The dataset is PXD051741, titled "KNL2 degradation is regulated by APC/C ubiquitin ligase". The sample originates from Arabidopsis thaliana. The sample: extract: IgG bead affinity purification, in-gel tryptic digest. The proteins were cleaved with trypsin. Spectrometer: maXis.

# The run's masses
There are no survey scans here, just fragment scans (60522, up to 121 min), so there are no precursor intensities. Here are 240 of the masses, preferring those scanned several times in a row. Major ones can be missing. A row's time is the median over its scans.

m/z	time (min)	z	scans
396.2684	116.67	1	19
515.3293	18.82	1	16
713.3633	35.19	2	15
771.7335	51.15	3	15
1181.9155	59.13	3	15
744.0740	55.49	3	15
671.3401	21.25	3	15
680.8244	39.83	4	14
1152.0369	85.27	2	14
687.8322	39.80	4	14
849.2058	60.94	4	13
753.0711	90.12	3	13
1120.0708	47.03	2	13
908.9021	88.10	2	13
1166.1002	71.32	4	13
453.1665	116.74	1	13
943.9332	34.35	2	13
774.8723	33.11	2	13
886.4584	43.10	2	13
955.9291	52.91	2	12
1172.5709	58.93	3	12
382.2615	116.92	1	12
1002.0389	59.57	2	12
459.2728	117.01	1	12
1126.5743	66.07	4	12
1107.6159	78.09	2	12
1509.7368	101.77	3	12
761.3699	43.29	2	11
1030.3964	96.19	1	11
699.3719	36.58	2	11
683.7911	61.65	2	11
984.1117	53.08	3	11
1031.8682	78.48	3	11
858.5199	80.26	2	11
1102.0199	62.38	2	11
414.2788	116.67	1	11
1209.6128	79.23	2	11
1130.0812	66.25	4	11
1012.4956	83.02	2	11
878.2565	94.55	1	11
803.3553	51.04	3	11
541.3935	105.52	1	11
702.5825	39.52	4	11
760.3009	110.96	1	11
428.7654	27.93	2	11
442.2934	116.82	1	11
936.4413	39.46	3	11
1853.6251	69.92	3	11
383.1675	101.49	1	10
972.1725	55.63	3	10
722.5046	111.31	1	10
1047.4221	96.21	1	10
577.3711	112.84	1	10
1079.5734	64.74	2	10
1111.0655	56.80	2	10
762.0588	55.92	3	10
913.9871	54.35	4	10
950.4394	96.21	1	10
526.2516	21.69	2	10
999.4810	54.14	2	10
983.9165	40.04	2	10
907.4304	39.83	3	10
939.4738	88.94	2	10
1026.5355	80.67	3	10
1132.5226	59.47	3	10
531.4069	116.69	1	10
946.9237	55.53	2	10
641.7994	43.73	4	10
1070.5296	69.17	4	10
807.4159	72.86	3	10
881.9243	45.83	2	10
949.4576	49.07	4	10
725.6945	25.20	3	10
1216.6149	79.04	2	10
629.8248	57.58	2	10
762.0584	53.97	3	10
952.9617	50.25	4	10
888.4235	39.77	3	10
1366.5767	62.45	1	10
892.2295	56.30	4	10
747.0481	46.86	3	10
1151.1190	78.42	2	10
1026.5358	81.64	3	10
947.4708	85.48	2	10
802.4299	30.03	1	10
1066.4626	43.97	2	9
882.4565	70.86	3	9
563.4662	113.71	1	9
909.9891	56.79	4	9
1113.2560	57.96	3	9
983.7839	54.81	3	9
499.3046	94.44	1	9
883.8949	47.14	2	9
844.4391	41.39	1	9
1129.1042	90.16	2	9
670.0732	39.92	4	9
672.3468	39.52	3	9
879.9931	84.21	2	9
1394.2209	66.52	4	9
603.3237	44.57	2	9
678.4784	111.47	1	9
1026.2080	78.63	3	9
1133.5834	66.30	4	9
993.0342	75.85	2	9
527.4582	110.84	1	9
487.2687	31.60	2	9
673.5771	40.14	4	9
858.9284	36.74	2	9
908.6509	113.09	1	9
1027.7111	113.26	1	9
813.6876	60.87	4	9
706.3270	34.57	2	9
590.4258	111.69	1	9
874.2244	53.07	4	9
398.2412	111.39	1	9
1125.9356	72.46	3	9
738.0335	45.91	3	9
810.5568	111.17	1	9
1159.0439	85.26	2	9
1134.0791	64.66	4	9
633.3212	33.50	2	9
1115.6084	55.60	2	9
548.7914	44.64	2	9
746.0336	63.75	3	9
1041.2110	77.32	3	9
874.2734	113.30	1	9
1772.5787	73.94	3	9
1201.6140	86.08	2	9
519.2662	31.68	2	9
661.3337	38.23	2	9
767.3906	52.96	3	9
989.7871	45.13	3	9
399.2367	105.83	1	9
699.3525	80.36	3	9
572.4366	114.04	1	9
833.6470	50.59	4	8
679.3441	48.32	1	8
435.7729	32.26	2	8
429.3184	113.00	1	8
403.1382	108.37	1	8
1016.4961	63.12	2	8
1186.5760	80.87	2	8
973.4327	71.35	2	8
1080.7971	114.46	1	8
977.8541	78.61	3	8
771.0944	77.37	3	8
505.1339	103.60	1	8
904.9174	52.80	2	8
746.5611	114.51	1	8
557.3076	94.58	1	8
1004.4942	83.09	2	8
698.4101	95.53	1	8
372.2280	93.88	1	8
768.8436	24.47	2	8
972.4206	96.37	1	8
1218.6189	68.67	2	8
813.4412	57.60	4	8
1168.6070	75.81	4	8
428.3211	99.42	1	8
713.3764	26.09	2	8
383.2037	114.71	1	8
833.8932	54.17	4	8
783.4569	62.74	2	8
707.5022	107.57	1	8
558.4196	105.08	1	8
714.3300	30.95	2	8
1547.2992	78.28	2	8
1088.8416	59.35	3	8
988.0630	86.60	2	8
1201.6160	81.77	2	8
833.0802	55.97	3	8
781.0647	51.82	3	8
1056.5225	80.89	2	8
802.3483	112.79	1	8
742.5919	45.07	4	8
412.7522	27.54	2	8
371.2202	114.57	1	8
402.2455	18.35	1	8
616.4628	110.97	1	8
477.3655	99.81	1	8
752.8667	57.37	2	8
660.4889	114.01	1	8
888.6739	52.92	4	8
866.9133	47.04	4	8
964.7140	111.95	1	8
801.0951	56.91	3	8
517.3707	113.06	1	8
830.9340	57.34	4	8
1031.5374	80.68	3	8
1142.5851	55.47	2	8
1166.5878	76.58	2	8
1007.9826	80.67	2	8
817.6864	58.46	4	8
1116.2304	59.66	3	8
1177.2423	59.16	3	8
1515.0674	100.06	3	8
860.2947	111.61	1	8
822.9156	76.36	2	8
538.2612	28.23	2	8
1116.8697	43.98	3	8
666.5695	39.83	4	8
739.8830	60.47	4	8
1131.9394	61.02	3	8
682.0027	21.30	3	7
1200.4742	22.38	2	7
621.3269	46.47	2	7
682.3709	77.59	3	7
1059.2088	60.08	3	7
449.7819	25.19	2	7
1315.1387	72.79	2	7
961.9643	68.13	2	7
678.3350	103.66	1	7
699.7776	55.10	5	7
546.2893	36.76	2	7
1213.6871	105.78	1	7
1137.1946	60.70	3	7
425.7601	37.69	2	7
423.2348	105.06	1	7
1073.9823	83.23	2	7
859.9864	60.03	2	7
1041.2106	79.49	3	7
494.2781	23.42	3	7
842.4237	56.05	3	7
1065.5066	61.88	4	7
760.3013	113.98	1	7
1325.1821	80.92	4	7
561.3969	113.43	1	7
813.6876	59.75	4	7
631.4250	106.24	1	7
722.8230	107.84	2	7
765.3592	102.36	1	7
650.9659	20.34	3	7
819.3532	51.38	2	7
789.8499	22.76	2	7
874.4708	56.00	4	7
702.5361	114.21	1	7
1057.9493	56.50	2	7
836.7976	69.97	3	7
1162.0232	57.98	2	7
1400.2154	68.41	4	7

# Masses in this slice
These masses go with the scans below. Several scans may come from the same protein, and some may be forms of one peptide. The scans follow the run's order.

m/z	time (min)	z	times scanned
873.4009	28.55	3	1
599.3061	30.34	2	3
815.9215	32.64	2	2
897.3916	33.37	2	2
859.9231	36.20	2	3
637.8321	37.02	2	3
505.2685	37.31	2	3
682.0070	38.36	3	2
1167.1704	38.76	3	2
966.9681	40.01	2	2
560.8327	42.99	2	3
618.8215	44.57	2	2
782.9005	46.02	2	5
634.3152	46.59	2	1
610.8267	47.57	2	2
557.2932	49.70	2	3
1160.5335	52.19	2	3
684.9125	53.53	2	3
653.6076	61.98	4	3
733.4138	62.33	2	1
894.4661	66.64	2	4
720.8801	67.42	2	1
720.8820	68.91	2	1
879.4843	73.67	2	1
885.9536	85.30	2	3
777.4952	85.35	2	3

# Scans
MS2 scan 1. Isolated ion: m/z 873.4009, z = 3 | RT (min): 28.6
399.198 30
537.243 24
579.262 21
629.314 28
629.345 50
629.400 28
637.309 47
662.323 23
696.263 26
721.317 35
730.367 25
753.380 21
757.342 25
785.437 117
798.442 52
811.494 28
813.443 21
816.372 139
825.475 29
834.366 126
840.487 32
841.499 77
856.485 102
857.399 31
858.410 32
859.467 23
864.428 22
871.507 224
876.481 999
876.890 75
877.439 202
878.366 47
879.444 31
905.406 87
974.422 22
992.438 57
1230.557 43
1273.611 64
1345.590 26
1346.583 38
Sequence: QPVSESSTSNAAADPALSAGDSQGSQR
Confidence in the match: fairly high
From: Ubiquitin-like domain-containing protein (C24_LOCUS23158, A0A5S9Y728)
Assigned peaks:
  662.323 y_6
  834.366 y_8
  905.406 y_9
  992.438 y_10
  1273.611 y_13
  637.309 y_13(2+)
  816.372 b_8
  1230.557 b_13
  1345.590 b_14
  974.422 y_10-H2O
  757.342 y_16-NH3(2+)
  1346.583 b_14 M+1

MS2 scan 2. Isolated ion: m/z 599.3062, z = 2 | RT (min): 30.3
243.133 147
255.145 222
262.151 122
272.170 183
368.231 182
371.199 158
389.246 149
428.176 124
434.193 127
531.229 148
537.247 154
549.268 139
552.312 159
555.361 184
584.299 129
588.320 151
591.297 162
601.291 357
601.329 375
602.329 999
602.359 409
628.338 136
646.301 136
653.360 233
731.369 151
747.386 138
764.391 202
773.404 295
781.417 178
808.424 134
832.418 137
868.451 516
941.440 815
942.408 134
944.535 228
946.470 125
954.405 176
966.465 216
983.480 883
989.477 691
Sequence: TLDSQTYTLR
Confidence in the match: high
From: Ubiquitin-like domain-containing protein (C24_LOCUS23158, A0A5S9Y728)
Assigned peaks:
  389.246 y_3
  552.312 y_4
  653.360 y_5
  781.417 y_6
  868.451 y_7
  983.480 y_8
  646.301 b_6
  764.391 y_6-NH3

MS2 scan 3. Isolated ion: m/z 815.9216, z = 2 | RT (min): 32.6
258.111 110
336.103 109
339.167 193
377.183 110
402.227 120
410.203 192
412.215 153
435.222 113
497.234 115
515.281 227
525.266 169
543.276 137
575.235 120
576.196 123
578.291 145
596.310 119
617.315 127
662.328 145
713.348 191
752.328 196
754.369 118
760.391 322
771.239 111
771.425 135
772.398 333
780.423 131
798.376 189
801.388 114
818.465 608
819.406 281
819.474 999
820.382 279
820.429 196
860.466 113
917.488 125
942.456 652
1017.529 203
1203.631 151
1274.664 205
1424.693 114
Sequence: EQVASVTGVVTEQQR
Confidence in the match: fairly high
From: Ubiquitin-like domain-containing protein (C24_LOCUS23158, A0A5S9Y728)
Assigned peaks:
  760.391 y_6
  1017.529 y_9
  1203.631 y_11
  1274.664 y_12
  258.111 b_2
  339.167 b_3-H2O
  410.203 b_4-H2O
  497.234 b_5-H2O
  596.310 b_6-H2O
  754.369 b_8-H2O

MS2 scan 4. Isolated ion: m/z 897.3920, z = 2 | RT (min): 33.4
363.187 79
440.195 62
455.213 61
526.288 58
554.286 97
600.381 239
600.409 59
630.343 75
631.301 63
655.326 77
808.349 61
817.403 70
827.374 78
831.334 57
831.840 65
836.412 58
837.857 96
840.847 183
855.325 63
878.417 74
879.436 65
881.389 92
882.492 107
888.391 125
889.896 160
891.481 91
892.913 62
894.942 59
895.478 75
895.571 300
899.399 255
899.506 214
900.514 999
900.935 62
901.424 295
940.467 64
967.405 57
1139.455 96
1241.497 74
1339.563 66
Sequence: IPEDVTGDIQC[Carbamidomethyl]C[Carbamidomethyl]SSGR
Confidence in the match: fairly high
From: Vacuolar protein-sorting-associated protein 11 homolog (VPS11, Q9SJ40)
Assigned peaks:
  967.405 y_8
  1139.455 y_10
  1339.563 y_12
  840.847 y_15(2+)
  455.213 b_4
  554.286 b_5
  655.326 b_6
  827.374 b_8
  940.467 b_9
  831.840 y_15-H2O(2+)
  526.288 a_5
  888.391 parent-H2O(2+)

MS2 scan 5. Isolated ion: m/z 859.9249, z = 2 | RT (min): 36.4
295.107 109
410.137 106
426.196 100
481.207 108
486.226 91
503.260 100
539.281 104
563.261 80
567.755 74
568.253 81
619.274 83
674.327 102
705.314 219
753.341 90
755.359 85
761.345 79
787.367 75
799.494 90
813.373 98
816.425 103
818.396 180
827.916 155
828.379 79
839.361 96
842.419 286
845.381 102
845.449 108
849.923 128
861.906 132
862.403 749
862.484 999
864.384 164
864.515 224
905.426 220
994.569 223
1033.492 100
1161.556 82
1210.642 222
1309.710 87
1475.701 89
Sequence: M[Oxidation]FDVSEPQVHSIVSK
Confidence in the match: fairly high
From: Eukaryotic translation initiation factor 3 subunit C (TIF3C1, O49160)
Assigned peaks:
  994.569 y_9
  1210.642 y_11
  1309.710 y_12
  295.107 b_2
  410.137 b_3
Probably co-isolated: QISNLQQSISDAEQR (2+), giving y_4 503.260, y_6 705.314, y_7 818.396, y_8 905.426, y_9 1033.492, y_10 1161.556, y_13 1475.701

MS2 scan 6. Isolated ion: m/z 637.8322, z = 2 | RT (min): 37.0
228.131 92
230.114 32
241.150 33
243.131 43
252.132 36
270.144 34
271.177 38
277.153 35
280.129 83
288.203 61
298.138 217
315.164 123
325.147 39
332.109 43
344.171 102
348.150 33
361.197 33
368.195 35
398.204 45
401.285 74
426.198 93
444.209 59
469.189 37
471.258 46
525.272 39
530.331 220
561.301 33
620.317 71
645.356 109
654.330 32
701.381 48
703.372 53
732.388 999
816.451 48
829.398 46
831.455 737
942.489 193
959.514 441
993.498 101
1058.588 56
Sequence: ESVQVSDEILR
Confidence in the match: high
From: Eukaryotic translation initiation factor isoform 4G-2 (EIF(ISO)4G2, O82233)
Assigned peaks:
  288.203 y_2
  401.285 y_3
  530.331 y_4
  645.356 y_5
  732.388 y_6
  831.455 y_7
  959.514 y_8
  1058.588 y_9
  444.209 b_4
  271.177 y_2-NH3
  942.489 y_8-NH3
  471.258 y_8-H2O(2+)
  298.138 b_3-H2O
  426.198 b_4-H2O
  525.272 b_5-H2O
  243.131 int(EI)
  315.164 int(SVQ)
  332.109 int(SDE)

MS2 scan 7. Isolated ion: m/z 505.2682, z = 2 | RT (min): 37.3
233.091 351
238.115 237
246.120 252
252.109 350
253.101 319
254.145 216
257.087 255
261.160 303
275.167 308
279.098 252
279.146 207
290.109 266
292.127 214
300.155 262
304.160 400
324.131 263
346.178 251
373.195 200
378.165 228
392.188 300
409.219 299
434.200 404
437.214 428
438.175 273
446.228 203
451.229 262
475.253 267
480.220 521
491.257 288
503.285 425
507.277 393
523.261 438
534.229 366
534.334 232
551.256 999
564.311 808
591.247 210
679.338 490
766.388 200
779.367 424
Sequence: none found

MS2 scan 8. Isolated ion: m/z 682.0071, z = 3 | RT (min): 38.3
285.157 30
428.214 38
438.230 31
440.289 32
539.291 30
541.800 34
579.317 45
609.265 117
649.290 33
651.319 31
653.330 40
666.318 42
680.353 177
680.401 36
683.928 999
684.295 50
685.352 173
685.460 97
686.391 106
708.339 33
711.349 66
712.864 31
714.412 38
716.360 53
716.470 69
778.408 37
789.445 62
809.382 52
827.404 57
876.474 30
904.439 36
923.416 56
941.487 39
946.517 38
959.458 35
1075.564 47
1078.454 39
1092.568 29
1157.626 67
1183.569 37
Sequence: LQTLDHIGGSVNTVTMSDR
Confidence in the match: low
From: Vacuolar protein-sorting-associated protein 11 homolog (VPS11, Q9SJ40), if the peptide is right
Assigned peaks:
  609.265 y_5
  708.339 y_6
  809.382 y_7
  923.416 y_8

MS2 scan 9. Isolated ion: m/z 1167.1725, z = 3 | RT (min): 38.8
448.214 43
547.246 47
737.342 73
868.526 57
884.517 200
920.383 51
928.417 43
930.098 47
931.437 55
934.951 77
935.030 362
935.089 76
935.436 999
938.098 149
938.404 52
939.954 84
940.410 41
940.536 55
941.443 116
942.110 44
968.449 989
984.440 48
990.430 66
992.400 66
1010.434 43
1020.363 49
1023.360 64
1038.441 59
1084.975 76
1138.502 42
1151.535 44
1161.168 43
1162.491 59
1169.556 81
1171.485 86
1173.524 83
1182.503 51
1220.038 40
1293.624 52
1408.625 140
Sequence: QEFAAN[Deamidated]GSNANNLQDSENSVGNVQDSASTTGESR
Confidence in the match: very low
Alternatives: QEFAANGSNANNLQDSEN[Deamidated]SVGNVQDSASTTGESR - very low; QEFAANGSNANN[Deamidated]LQDSENSVGNVQDSASTTGESR - very low; QEFAANGSNAN[Deamidated]NLQDSENSVGNVQDSASTTGESR - very low
From: Ubiquitin-like domain-containing protein (C24_LOCUS23158, A0A5S9Y728), if the peptide is right
Assigned peaks (top candidate):
  448.214 y_4
  737.342 y_7
  1010.434 y_10
  1138.502 y_11
  1408.625 y_14
  547.246 b_5
  920.383 b_9
  1161.168 parent-H2O(3+)

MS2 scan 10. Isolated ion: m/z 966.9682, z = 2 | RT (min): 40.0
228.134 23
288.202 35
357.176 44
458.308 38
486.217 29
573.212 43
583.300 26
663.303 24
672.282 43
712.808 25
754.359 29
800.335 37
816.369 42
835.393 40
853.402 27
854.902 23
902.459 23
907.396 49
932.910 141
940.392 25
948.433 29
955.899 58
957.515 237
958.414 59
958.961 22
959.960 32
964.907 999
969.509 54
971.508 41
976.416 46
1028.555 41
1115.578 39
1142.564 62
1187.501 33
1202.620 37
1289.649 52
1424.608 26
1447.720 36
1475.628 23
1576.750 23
Sequence: VQEEGTSSSAPEC[Carbamidomethyl]IGILR
Confidence in the match: high
From: Vacuolar protein-sorting-associated protein 11 homolog (VPS11, Q9SJ40)
Assigned peaks:
  288.202 y_2
  458.308 y_4
  957.515 y_8
  1028.555 y_9
  1115.578 y_10
  1202.620 y_11
  1289.649 y_12
  1447.720 y_14
  1576.750 y_15
  853.402 y_16(2+)
  228.134 b_2
  357.176 b_3
  486.217 b_4
  976.416 b_10
  1475.628 b_14
  800.335 b_8-H2O
  958.414 b_10-H2O

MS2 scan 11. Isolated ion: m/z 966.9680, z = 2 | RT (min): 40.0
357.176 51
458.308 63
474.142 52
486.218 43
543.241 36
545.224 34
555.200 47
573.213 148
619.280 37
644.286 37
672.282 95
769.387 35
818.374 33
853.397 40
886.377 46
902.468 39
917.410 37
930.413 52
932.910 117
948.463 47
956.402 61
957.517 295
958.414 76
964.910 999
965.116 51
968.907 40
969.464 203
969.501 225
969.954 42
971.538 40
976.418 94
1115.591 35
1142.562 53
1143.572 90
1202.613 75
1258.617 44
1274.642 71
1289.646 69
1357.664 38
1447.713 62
The same precursor as scan 10 and at about the same time. Shared peaks include that scan's b_10, y_4, y_8, y_10, y_11, y_12, y_14 and y_16(2+).
Sequence: VQEEGTSSSAPEC[Carbamidomethyl]IGILR
Confidence in the match: high
From: Vacuolar protein-sorting-associated protein 11 homolog (VPS11, Q9SJ40)
Assigned peaks:
  458.308 y_4
  957.517 y_8
  1115.591 y_10
  1202.613 y_11
  1289.646 y_12
  1447.713 y_14
  853.397 y_16(2+)
  357.176 b_3
  486.218 b_4
  543.241 b_5
  644.286 b_6
  976.418 b_10
  958.414 b_10-H2O

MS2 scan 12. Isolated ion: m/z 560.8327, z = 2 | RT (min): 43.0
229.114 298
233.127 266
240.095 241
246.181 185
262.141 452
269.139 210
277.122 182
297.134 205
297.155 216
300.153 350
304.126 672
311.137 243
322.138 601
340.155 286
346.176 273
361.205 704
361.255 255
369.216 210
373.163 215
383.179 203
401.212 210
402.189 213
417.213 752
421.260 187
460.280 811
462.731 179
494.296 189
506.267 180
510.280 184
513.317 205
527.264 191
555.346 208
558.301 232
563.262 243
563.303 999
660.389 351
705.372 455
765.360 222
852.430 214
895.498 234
Sequence: LIAYSIVVDK
Confidence in the match: fairly high
From: Vacuolar protein-sorting-associated protein 11 homolog (VPS11, Q9SJ40)
Assigned peaks:
  262.141 y_2
  361.205 y_3
  460.280 y_4
  660.389 y_6
  555.346 y_5-H2O

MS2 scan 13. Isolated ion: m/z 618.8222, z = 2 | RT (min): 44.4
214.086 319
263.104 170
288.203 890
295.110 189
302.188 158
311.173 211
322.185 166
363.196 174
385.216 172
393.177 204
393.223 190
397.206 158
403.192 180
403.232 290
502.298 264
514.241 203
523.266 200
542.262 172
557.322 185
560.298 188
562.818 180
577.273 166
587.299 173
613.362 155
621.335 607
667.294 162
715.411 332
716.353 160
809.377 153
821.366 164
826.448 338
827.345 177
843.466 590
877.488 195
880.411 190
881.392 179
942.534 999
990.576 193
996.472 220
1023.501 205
Sequence: FM[Oxidation]VQNVVDLR
Confidence in the match: high
From: Eukaryotic translation initiation factor isoform 4G-2 (EIF(ISO)4G2, O82233)
Assigned peaks:
  288.203 y_2
  403.232 y_3
  502.298 y_4
  715.411 y_6
  843.466 y_7
  942.534 y_8
  295.110 b_2
  385.216 y_3-H2O
  826.448 y_7-NH3

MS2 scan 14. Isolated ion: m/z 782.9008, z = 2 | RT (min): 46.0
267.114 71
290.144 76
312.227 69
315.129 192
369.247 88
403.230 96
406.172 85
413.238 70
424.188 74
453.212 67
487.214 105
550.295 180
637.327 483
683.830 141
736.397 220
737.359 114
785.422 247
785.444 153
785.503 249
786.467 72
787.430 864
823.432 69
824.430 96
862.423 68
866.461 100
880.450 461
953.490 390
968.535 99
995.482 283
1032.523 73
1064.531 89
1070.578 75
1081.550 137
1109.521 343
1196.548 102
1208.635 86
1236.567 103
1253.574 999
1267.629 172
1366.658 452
Sequence: VVIGSNDGSVSFLDR
Confidence in the match: high
From: Vacuolar protein-sorting-associated protein 11 homolog (VPS11, Q9SJ40)
Assigned peaks:
  290.144 y_2
  403.230 y_3
  550.295 y_4
  637.327 y_5
  736.397 y_6
  823.432 y_7
  880.450 y_8
  995.482 y_9
  1109.521 y_10
  1196.548 y_11
  1253.574 y_12
  1366.658 y_13
  683.830 y_13(2+)
  312.227 b_3
  369.247 b_4
Probably co-isolated: MYWQSSGEYLAVK (2+), giving y_8 866.461, y_9 953.490, y_10 1081.550, y_11 1267.629

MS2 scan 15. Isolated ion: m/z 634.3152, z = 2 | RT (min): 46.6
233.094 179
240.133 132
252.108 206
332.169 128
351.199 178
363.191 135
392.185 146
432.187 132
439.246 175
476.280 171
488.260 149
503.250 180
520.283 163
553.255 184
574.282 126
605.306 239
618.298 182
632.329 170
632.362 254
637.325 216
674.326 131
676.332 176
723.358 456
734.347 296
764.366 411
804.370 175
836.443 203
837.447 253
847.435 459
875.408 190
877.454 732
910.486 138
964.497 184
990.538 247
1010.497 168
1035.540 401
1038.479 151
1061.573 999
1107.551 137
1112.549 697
Sequence: TMAQLGLC[Carbamidomethyl]AFR
Confidence in the match: high
From: Eukaryotic translation initiation factor 3 subunit C (TIF3C1, O49160)
Assigned peaks:
  553.255 y_4
  723.358 y_6
  836.443 y_7
  964.497 y_8
  1035.540 y_9
  233.094 b_2
  432.187 b_4
  875.408 b_8

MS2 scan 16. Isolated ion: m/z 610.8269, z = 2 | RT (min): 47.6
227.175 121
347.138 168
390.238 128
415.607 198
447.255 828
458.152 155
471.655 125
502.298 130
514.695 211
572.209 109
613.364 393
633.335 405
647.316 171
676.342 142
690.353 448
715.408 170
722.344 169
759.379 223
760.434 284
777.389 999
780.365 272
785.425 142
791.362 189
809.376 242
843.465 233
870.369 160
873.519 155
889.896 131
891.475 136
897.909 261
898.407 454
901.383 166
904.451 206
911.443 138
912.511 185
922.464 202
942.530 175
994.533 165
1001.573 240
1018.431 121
Against scan 13, the neutral mass is about 15.99 Da lighter. Recurring here: that scan's y_4, y_6, y_7 and y_8.
Sequence: FMVQNVVDLR
Confidence in the match: fairly high
From: Eukaryotic translation initiation factor isoform 4G-2 (EIF(ISO)4G2, O82233)
Assigned peaks:
  502.298 y_4
  715.408 y_6
  843.465 y_7
  942.530 y_8

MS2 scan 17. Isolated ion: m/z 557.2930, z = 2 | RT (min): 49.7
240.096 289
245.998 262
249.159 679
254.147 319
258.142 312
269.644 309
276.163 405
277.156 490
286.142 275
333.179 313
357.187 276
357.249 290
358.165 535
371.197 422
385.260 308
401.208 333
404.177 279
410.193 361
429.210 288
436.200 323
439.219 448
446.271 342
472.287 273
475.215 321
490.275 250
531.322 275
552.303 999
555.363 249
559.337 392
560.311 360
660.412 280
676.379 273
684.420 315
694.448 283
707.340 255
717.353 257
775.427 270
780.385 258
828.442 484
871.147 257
Sequence: DGLLYLYEK
Confidence in the match: fairly high
From: Vacuolar protein-sorting-associated protein 11 homolog (VPS11, Q9SJ40)
Assigned peaks:
  439.219 y_3
  552.303 y_4
  828.442 y_6
  286.142 b_3
  258.142 a_3

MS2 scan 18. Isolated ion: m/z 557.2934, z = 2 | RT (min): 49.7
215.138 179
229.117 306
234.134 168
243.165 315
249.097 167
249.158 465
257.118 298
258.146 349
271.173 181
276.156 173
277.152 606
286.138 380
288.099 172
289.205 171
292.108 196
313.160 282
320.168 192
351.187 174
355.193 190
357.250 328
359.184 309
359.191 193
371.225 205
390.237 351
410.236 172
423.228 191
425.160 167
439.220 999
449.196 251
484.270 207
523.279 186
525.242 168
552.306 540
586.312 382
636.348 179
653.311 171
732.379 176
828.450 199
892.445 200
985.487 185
The same precursor as scan 17 and at about the same time. The peaks in common include scan 17's b_3, y_3, y_4 and y_6.
Sequence: DGLLYLYEK
Confidence in the match: high
From: Vacuolar protein-sorting-associated protein 11 homolog (VPS11, Q9SJ40)
Assigned peaks:
  276.156 y_2
  439.220 y_3
  552.306 y_4
  828.450 y_6
  286.138 b_3
  258.146 a_3
  390.237 int(LLY)

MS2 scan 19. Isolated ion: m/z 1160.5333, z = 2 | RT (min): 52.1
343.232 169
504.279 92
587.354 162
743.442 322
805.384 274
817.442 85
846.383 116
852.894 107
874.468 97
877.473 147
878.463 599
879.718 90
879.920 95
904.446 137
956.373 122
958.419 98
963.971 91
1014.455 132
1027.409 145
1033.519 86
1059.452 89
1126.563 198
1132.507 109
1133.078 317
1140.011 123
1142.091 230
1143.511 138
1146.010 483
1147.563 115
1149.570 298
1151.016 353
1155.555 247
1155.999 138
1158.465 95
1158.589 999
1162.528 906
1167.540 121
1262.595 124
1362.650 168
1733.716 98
Sequence: FSSSSSFDLTNGGSEETPFPVK
Confidence in the match: fairly high
From: Eukaryotic translation initiation factor isoform 4G-2 (EIF(ISO)4G2, O82233)
Assigned peaks:
  343.232 y_3
  587.354 y_5
  817.442 y_7
  1033.519 y_9
  1147.563 y_11
  1362.650 y_13
  958.419 b_9
  1059.452 b_10
  1733.716 b_17

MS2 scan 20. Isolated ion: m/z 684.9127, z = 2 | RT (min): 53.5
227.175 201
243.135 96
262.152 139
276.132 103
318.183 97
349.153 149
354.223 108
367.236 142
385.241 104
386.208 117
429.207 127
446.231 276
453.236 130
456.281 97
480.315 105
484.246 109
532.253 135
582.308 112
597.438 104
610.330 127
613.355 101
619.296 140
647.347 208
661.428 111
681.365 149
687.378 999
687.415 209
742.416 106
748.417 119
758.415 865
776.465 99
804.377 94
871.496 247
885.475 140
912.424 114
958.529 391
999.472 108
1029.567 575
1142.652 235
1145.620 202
Sequence: ILIASLAGALPSSR
Confidence in the match: high
From: Transportin MOS14 (MOS14, Q8GUL2)
Assigned peaks:
  262.152 y_2
  446.231 y_4
  687.378 y_7
  758.415 y_8
  871.496 y_9
  958.529 y_10
  1029.567 y_11
  1142.652 y_12
  227.175 b_2
  429.207 y_4-NH3
  480.315 b_5-H2O
  385.241 int(LIAS)

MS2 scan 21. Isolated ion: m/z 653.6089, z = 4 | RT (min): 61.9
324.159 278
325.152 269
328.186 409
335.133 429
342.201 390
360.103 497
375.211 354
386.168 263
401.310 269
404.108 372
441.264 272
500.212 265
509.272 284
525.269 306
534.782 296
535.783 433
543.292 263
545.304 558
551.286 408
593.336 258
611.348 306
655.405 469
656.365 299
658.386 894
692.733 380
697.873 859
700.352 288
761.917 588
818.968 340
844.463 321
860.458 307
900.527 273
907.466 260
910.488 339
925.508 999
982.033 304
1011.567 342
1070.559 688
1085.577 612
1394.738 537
Sequence: EATSFLLDVLKPNLPEHAFLQTK
Confidence in the match: fairly high
From: Clathrin heavy chain 2 (CHC2, Q0WLB5)
Assigned peaks:
  844.463 y_7
  1070.559 y_9
  535.783 y_9(2+)
  1394.738 y_12
  697.873 y_12(2+)
  761.917 y_13(2+)
  925.508 y_16(2+)
  692.733 y_18(3+)
  328.186 int(LDV)
  342.201 int(LLD)

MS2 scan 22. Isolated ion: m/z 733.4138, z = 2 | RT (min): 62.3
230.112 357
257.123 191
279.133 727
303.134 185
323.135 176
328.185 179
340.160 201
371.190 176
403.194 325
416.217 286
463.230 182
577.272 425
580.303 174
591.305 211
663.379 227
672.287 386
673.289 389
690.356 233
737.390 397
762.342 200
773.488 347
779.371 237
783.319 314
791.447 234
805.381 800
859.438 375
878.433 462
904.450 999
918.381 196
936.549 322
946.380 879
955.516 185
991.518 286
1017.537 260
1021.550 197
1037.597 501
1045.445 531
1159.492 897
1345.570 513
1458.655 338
Sequence: LDTVTYSLLALTR
Confidence in the match: fairly high
From: Transportin MOS14 (MOS14, Q8GUL2)
Assigned peaks:
  773.488 y_7
  936.549 y_8
  1037.597 y_9

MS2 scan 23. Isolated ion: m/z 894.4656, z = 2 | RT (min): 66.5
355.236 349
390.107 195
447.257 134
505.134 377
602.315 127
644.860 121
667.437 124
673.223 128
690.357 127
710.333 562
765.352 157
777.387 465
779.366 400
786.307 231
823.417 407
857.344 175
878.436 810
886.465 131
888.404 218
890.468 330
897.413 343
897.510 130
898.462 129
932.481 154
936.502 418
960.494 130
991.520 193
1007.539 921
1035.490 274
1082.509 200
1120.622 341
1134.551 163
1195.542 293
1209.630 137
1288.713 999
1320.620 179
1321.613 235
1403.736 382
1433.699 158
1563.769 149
Sequence: QLLIGEVADC[Carbamidomethyl]LSNLSR
Confidence in the match: fairly high
From: Ubiquitin-like domain-containing protein (C24_LOCUS23158, A0A5S9Y728)
Assigned peaks:
  1035.490 y_9
  1134.551 y_10
  1320.620 y_12
  1433.699 y_13
  355.236 b_3
  1082.509 b_10-NH3
  1321.613 y_12 M+1

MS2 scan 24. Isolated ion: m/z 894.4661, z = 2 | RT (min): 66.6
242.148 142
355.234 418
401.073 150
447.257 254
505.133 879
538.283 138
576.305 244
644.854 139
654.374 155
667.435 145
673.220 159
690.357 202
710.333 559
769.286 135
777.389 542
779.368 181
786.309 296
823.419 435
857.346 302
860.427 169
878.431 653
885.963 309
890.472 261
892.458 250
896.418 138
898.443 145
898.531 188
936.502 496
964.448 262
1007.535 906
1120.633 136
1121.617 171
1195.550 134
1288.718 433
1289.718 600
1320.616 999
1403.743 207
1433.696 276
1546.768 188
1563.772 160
The same precursor as scan 23 and at about the same time. Shared peaks include that scan's b_3, y_12 and y_13.
Sequence: QLLIGEVADC[Carbamidomethyl]LSNLSR
Confidence in the match: fairly high
From: Ubiquitin-like domain-containing protein (C24_LOCUS23158, A0A5S9Y728)
Assigned peaks:
  576.305 y_5
  964.448 y_8
  1320.616 y_12
  1433.696 y_13
  1546.768 y_14
  242.148 b_2
  355.234 b_3
  654.374 b_6
  885.963 parent-NH3(2+)

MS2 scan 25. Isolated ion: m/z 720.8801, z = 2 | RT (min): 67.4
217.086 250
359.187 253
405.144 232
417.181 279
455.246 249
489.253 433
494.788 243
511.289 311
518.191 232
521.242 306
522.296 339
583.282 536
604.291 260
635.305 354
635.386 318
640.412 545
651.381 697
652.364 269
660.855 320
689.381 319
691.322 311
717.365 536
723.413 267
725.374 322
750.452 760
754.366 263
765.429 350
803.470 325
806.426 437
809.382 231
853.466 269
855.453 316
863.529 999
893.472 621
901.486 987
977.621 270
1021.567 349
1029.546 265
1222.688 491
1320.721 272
Sequence: AM[Oxidation]MDILVSLIYR
Confidence in the match: fairly high
From: Eukaryotic translation initiation factor 3 subunit C (TIF3C1, O49160)
Assigned peaks:
  651.381 y_5
  750.452 y_6
  863.529 y_7
  1222.688 y_10
  691.322 b_6

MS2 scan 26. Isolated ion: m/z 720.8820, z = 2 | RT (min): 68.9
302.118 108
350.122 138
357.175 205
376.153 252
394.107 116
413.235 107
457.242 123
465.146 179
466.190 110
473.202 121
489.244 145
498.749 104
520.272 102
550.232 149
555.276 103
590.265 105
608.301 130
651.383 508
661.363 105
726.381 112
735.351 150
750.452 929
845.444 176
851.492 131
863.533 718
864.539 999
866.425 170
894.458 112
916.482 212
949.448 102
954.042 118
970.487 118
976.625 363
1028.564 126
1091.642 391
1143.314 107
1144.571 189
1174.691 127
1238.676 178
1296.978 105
Same precursor as scan 25. A modification may sit on another residue here, which would move the fragments between the two sites. Shared peaks include scan 25's y_5, y_6 and y_7.
Sequence: AMM[Oxidation]DILVSLIYR
Confidence in the match: fairly high
From: Eukaryotic translation initiation factor 3 subunit C (TIF3C1, O49160)
Assigned peaks:
  651.383 y_5
  750.452 y_6
  863.533 y_7
  976.625 y_8
  1091.642 y_9
  1238.676 y_10
  350.122 b_3
  465.146 b_4
  726.381 b_7-CH4SO
  376.153 int(M[Oxidation]DI)
  394.107 int(MM[Oxidation]D)

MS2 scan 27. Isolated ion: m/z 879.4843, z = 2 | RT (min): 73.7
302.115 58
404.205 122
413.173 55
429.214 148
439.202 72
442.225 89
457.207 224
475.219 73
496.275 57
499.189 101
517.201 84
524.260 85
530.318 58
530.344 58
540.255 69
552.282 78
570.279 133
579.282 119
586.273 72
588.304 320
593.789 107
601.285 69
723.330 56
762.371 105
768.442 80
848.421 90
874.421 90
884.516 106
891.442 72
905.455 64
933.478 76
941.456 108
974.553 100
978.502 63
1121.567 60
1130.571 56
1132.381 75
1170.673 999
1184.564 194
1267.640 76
Sequence: EPTFIPVVVGLLDSSGK
Confidence in the match: low
From: Puromycin-sensitive aminopeptidase (MPA1, Q8H0S9), if the peptide is right
Assigned peaks:
  974.553 y_10
  1170.673 y_12
  475.219 b_4
  588.304 b_5
  457.207 b_4-H2O

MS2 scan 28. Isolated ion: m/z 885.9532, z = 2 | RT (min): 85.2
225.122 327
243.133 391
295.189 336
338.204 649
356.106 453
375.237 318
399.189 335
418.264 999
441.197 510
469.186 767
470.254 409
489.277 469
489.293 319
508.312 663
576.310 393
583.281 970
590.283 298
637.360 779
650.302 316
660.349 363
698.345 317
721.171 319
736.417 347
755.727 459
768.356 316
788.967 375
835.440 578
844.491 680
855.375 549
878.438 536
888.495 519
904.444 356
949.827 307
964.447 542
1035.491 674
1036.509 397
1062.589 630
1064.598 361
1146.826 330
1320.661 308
Compared with scan 24, this peptide measures about 17.03 Da lighter. Recurring here: scan 24's y_5 and y_8. Moved by the same mass: that scan's b_2 to 225.122, b_3 to 338.204, b_6 to 637.360.
Sequence: [Gln->pyro-Glu]-QLLIGEVADC[Carbamidomethyl]LSNLSR
Confidence in the match: high
From: Ubiquitin-like domain-containing protein (C24_LOCUS23158, A0A5S9Y728)
Assigned peaks:
  375.237 y_3
  489.277 y_4
  576.310 y_5
  964.447 y_8
  1035.491 y_9
  225.122 b_2
  338.204 b_3
  508.312 b_5
  637.360 b_6
  736.417 b_7

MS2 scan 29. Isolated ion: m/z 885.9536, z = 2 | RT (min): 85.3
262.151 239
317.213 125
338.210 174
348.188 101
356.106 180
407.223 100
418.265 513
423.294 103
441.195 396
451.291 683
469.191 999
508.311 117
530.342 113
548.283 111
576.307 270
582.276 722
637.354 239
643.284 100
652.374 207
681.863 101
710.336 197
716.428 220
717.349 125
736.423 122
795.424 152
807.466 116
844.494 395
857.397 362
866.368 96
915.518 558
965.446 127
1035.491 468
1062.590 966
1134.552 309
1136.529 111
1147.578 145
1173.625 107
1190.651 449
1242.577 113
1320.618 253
Same precursor as scan 28 and at about the same time. The peaks in common include that scan's b_3, b_5, b_6, b_7, y_5 and y_9.
Sequence: [Gln->pyro-Glu]-QLLIGEVADC[Carbamidomethyl]LSNLSR
Confidence in the match: high
From: Ubiquitin-like domain-containing protein (C24_LOCUS23158, A0A5S9Y728)
Assigned peaks:
  262.151 y_2
  576.307 y_5
  1035.491 y_9
  1134.552 y_10
  1320.618 y_12
  717.349 y_13(2+)
  338.210 b_3
  451.291 b_4
  508.311 b_5
  637.354 b_6
  736.423 b_7
  807.466 b_8
  423.294 a_4

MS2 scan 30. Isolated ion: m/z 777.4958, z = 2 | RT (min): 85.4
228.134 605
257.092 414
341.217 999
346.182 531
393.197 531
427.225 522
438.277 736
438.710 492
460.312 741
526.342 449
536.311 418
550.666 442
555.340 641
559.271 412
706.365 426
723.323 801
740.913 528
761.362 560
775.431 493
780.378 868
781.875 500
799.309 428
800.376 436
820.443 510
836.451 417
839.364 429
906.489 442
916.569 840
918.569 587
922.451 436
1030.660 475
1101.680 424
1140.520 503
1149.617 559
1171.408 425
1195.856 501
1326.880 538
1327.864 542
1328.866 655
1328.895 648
Sequence: VQLLALTLLETLVK
Confidence in the match: fairly high
From: TOM1-like protein 6 (TOL6, O80910)
Assigned peaks:
  460.312 y_4
  916.569 y_8
  228.134 b_2
  341.217 b_3

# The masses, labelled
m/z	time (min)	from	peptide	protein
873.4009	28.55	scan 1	QPVSESSTSNAAADPALSAGDSQGSQR	Ubiquitin-like domain-containing protein (A0A5S9Y728)
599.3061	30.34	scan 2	TLDSQTYTLR	Ubiquitin-like domain-containing protein (A0A5S9Y728)
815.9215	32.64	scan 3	EQVASVTGVVTEQQR	Ubiquitin-like domain-containing protein (A0A5S9Y728)
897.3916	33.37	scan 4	IPEDVTGDIQC[Carbamidomethyl]C[Carbamidomethyl]SSGR	VPS11
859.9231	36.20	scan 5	M[Oxidation]FDVSEPQVHSIVSK	TIF3C1
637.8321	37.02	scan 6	ESVQVSDEILR	EIF(ISO)4G2
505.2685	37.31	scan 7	not assigned	-
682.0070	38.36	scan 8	LQTLDHIGGSVNTVTMSDR (uncertain)	VPS11, if the peptide is right
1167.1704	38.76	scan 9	QEFAAN[Deamidated]GSNANNLQDSENSVGNVQDSASTTGESR (only a guess)	Ubiquitin-like domain-containing protein (A0A5S9Y728), if the peptide is right
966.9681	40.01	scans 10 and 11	VQEEGTSSSAPEC[Carbamidomethyl]IGILR	VPS11
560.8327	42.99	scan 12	LIAYSIVVDK	VPS11
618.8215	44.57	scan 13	FM[Oxidation]VQNVVDLR	EIF(ISO)4G2
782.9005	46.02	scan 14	VVIGSNDGSVSFLDR	VPS11
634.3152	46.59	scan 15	TMAQLGLC[Carbamidomethyl]AFR	TIF3C1
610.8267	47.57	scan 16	FMVQNVVDLR	EIF(ISO)4G2
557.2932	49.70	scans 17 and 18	DGLLYLYEK	VPS11
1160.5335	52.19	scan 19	FSSSSSFDLTNGGSEETPFPVK	EIF(ISO)4G2
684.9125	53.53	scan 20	ILIASLAGALPSSR	MOS14
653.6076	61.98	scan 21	EATSFLLDVLKPNLPEHAFLQTK	CHC2
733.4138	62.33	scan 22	LDTVTYSLLALTR	MOS14
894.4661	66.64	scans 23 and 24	QLLIGEVADC[Carbamidomethyl]LSNLSR	Ubiquitin-like domain-containing protein (A0A5S9Y728)
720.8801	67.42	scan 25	AM[Oxidation]MDILVSLIYR	TIF3C1
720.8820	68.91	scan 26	AMM[Oxidation]DILVSLIYR	TIF3C1
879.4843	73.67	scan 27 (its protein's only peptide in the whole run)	EPTFIPVVVGLLDSSGK (uncertain)	MPA1, if the peptide is right (rests on one peptide)
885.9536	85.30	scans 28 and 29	[Gln->pyro-Glu]-QLLIGEVADC[Carbamidomethyl]LSNLSR	Ubiquitin-like domain-containing protein (A0A5S9Y728)
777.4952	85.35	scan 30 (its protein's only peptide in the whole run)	VQLLALTLLETLVK	TOL6 (rests on one peptide)

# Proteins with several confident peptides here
- Scans 1, 2, 3, 23, 24, 28 and 29: 4 peptides of Ubiquitin-like domain-containing protein (C24_LOCUS23158, A0A5S9Y728). These scans cover residues 56-65, 77-91, 122-148 and 305-320 of its 671 residues. Scan 9 may belong here too.
- Scans 4, 10, 11, 12, 14, 17 and 18: 5 peptides of Vacuolar protein-sorting-associated protein 11 homolog (VPS11, Q9SJ40). These scans cover residues 18-33, 36-50, 103-120, 294-303 and 693-701 of its 932 residues. Scan 8 may belong here too.
- Scans 5, 15, 25 and 26: 3 peptides of Eukaryotic translation initiation factor 3 subunit C (TIF3C1, O49160). These scans cover residues 478-489, 543-553 and 737-751 of its 900 residues.
- Scans 6, 13, 16 and 19: 3 peptides of Eukaryotic translation initiation factor isoform 4G-2 (EIF(ISO)4G2, O82233). These scans cover residues 28-49, 69-79 and 388-397 of its 747 residues.
- Scans 20 and 22: 2 peptides of Transportin MOS14 (MOS14, Q8GUL2). These scans cover residues 848-874 of its 958 residues.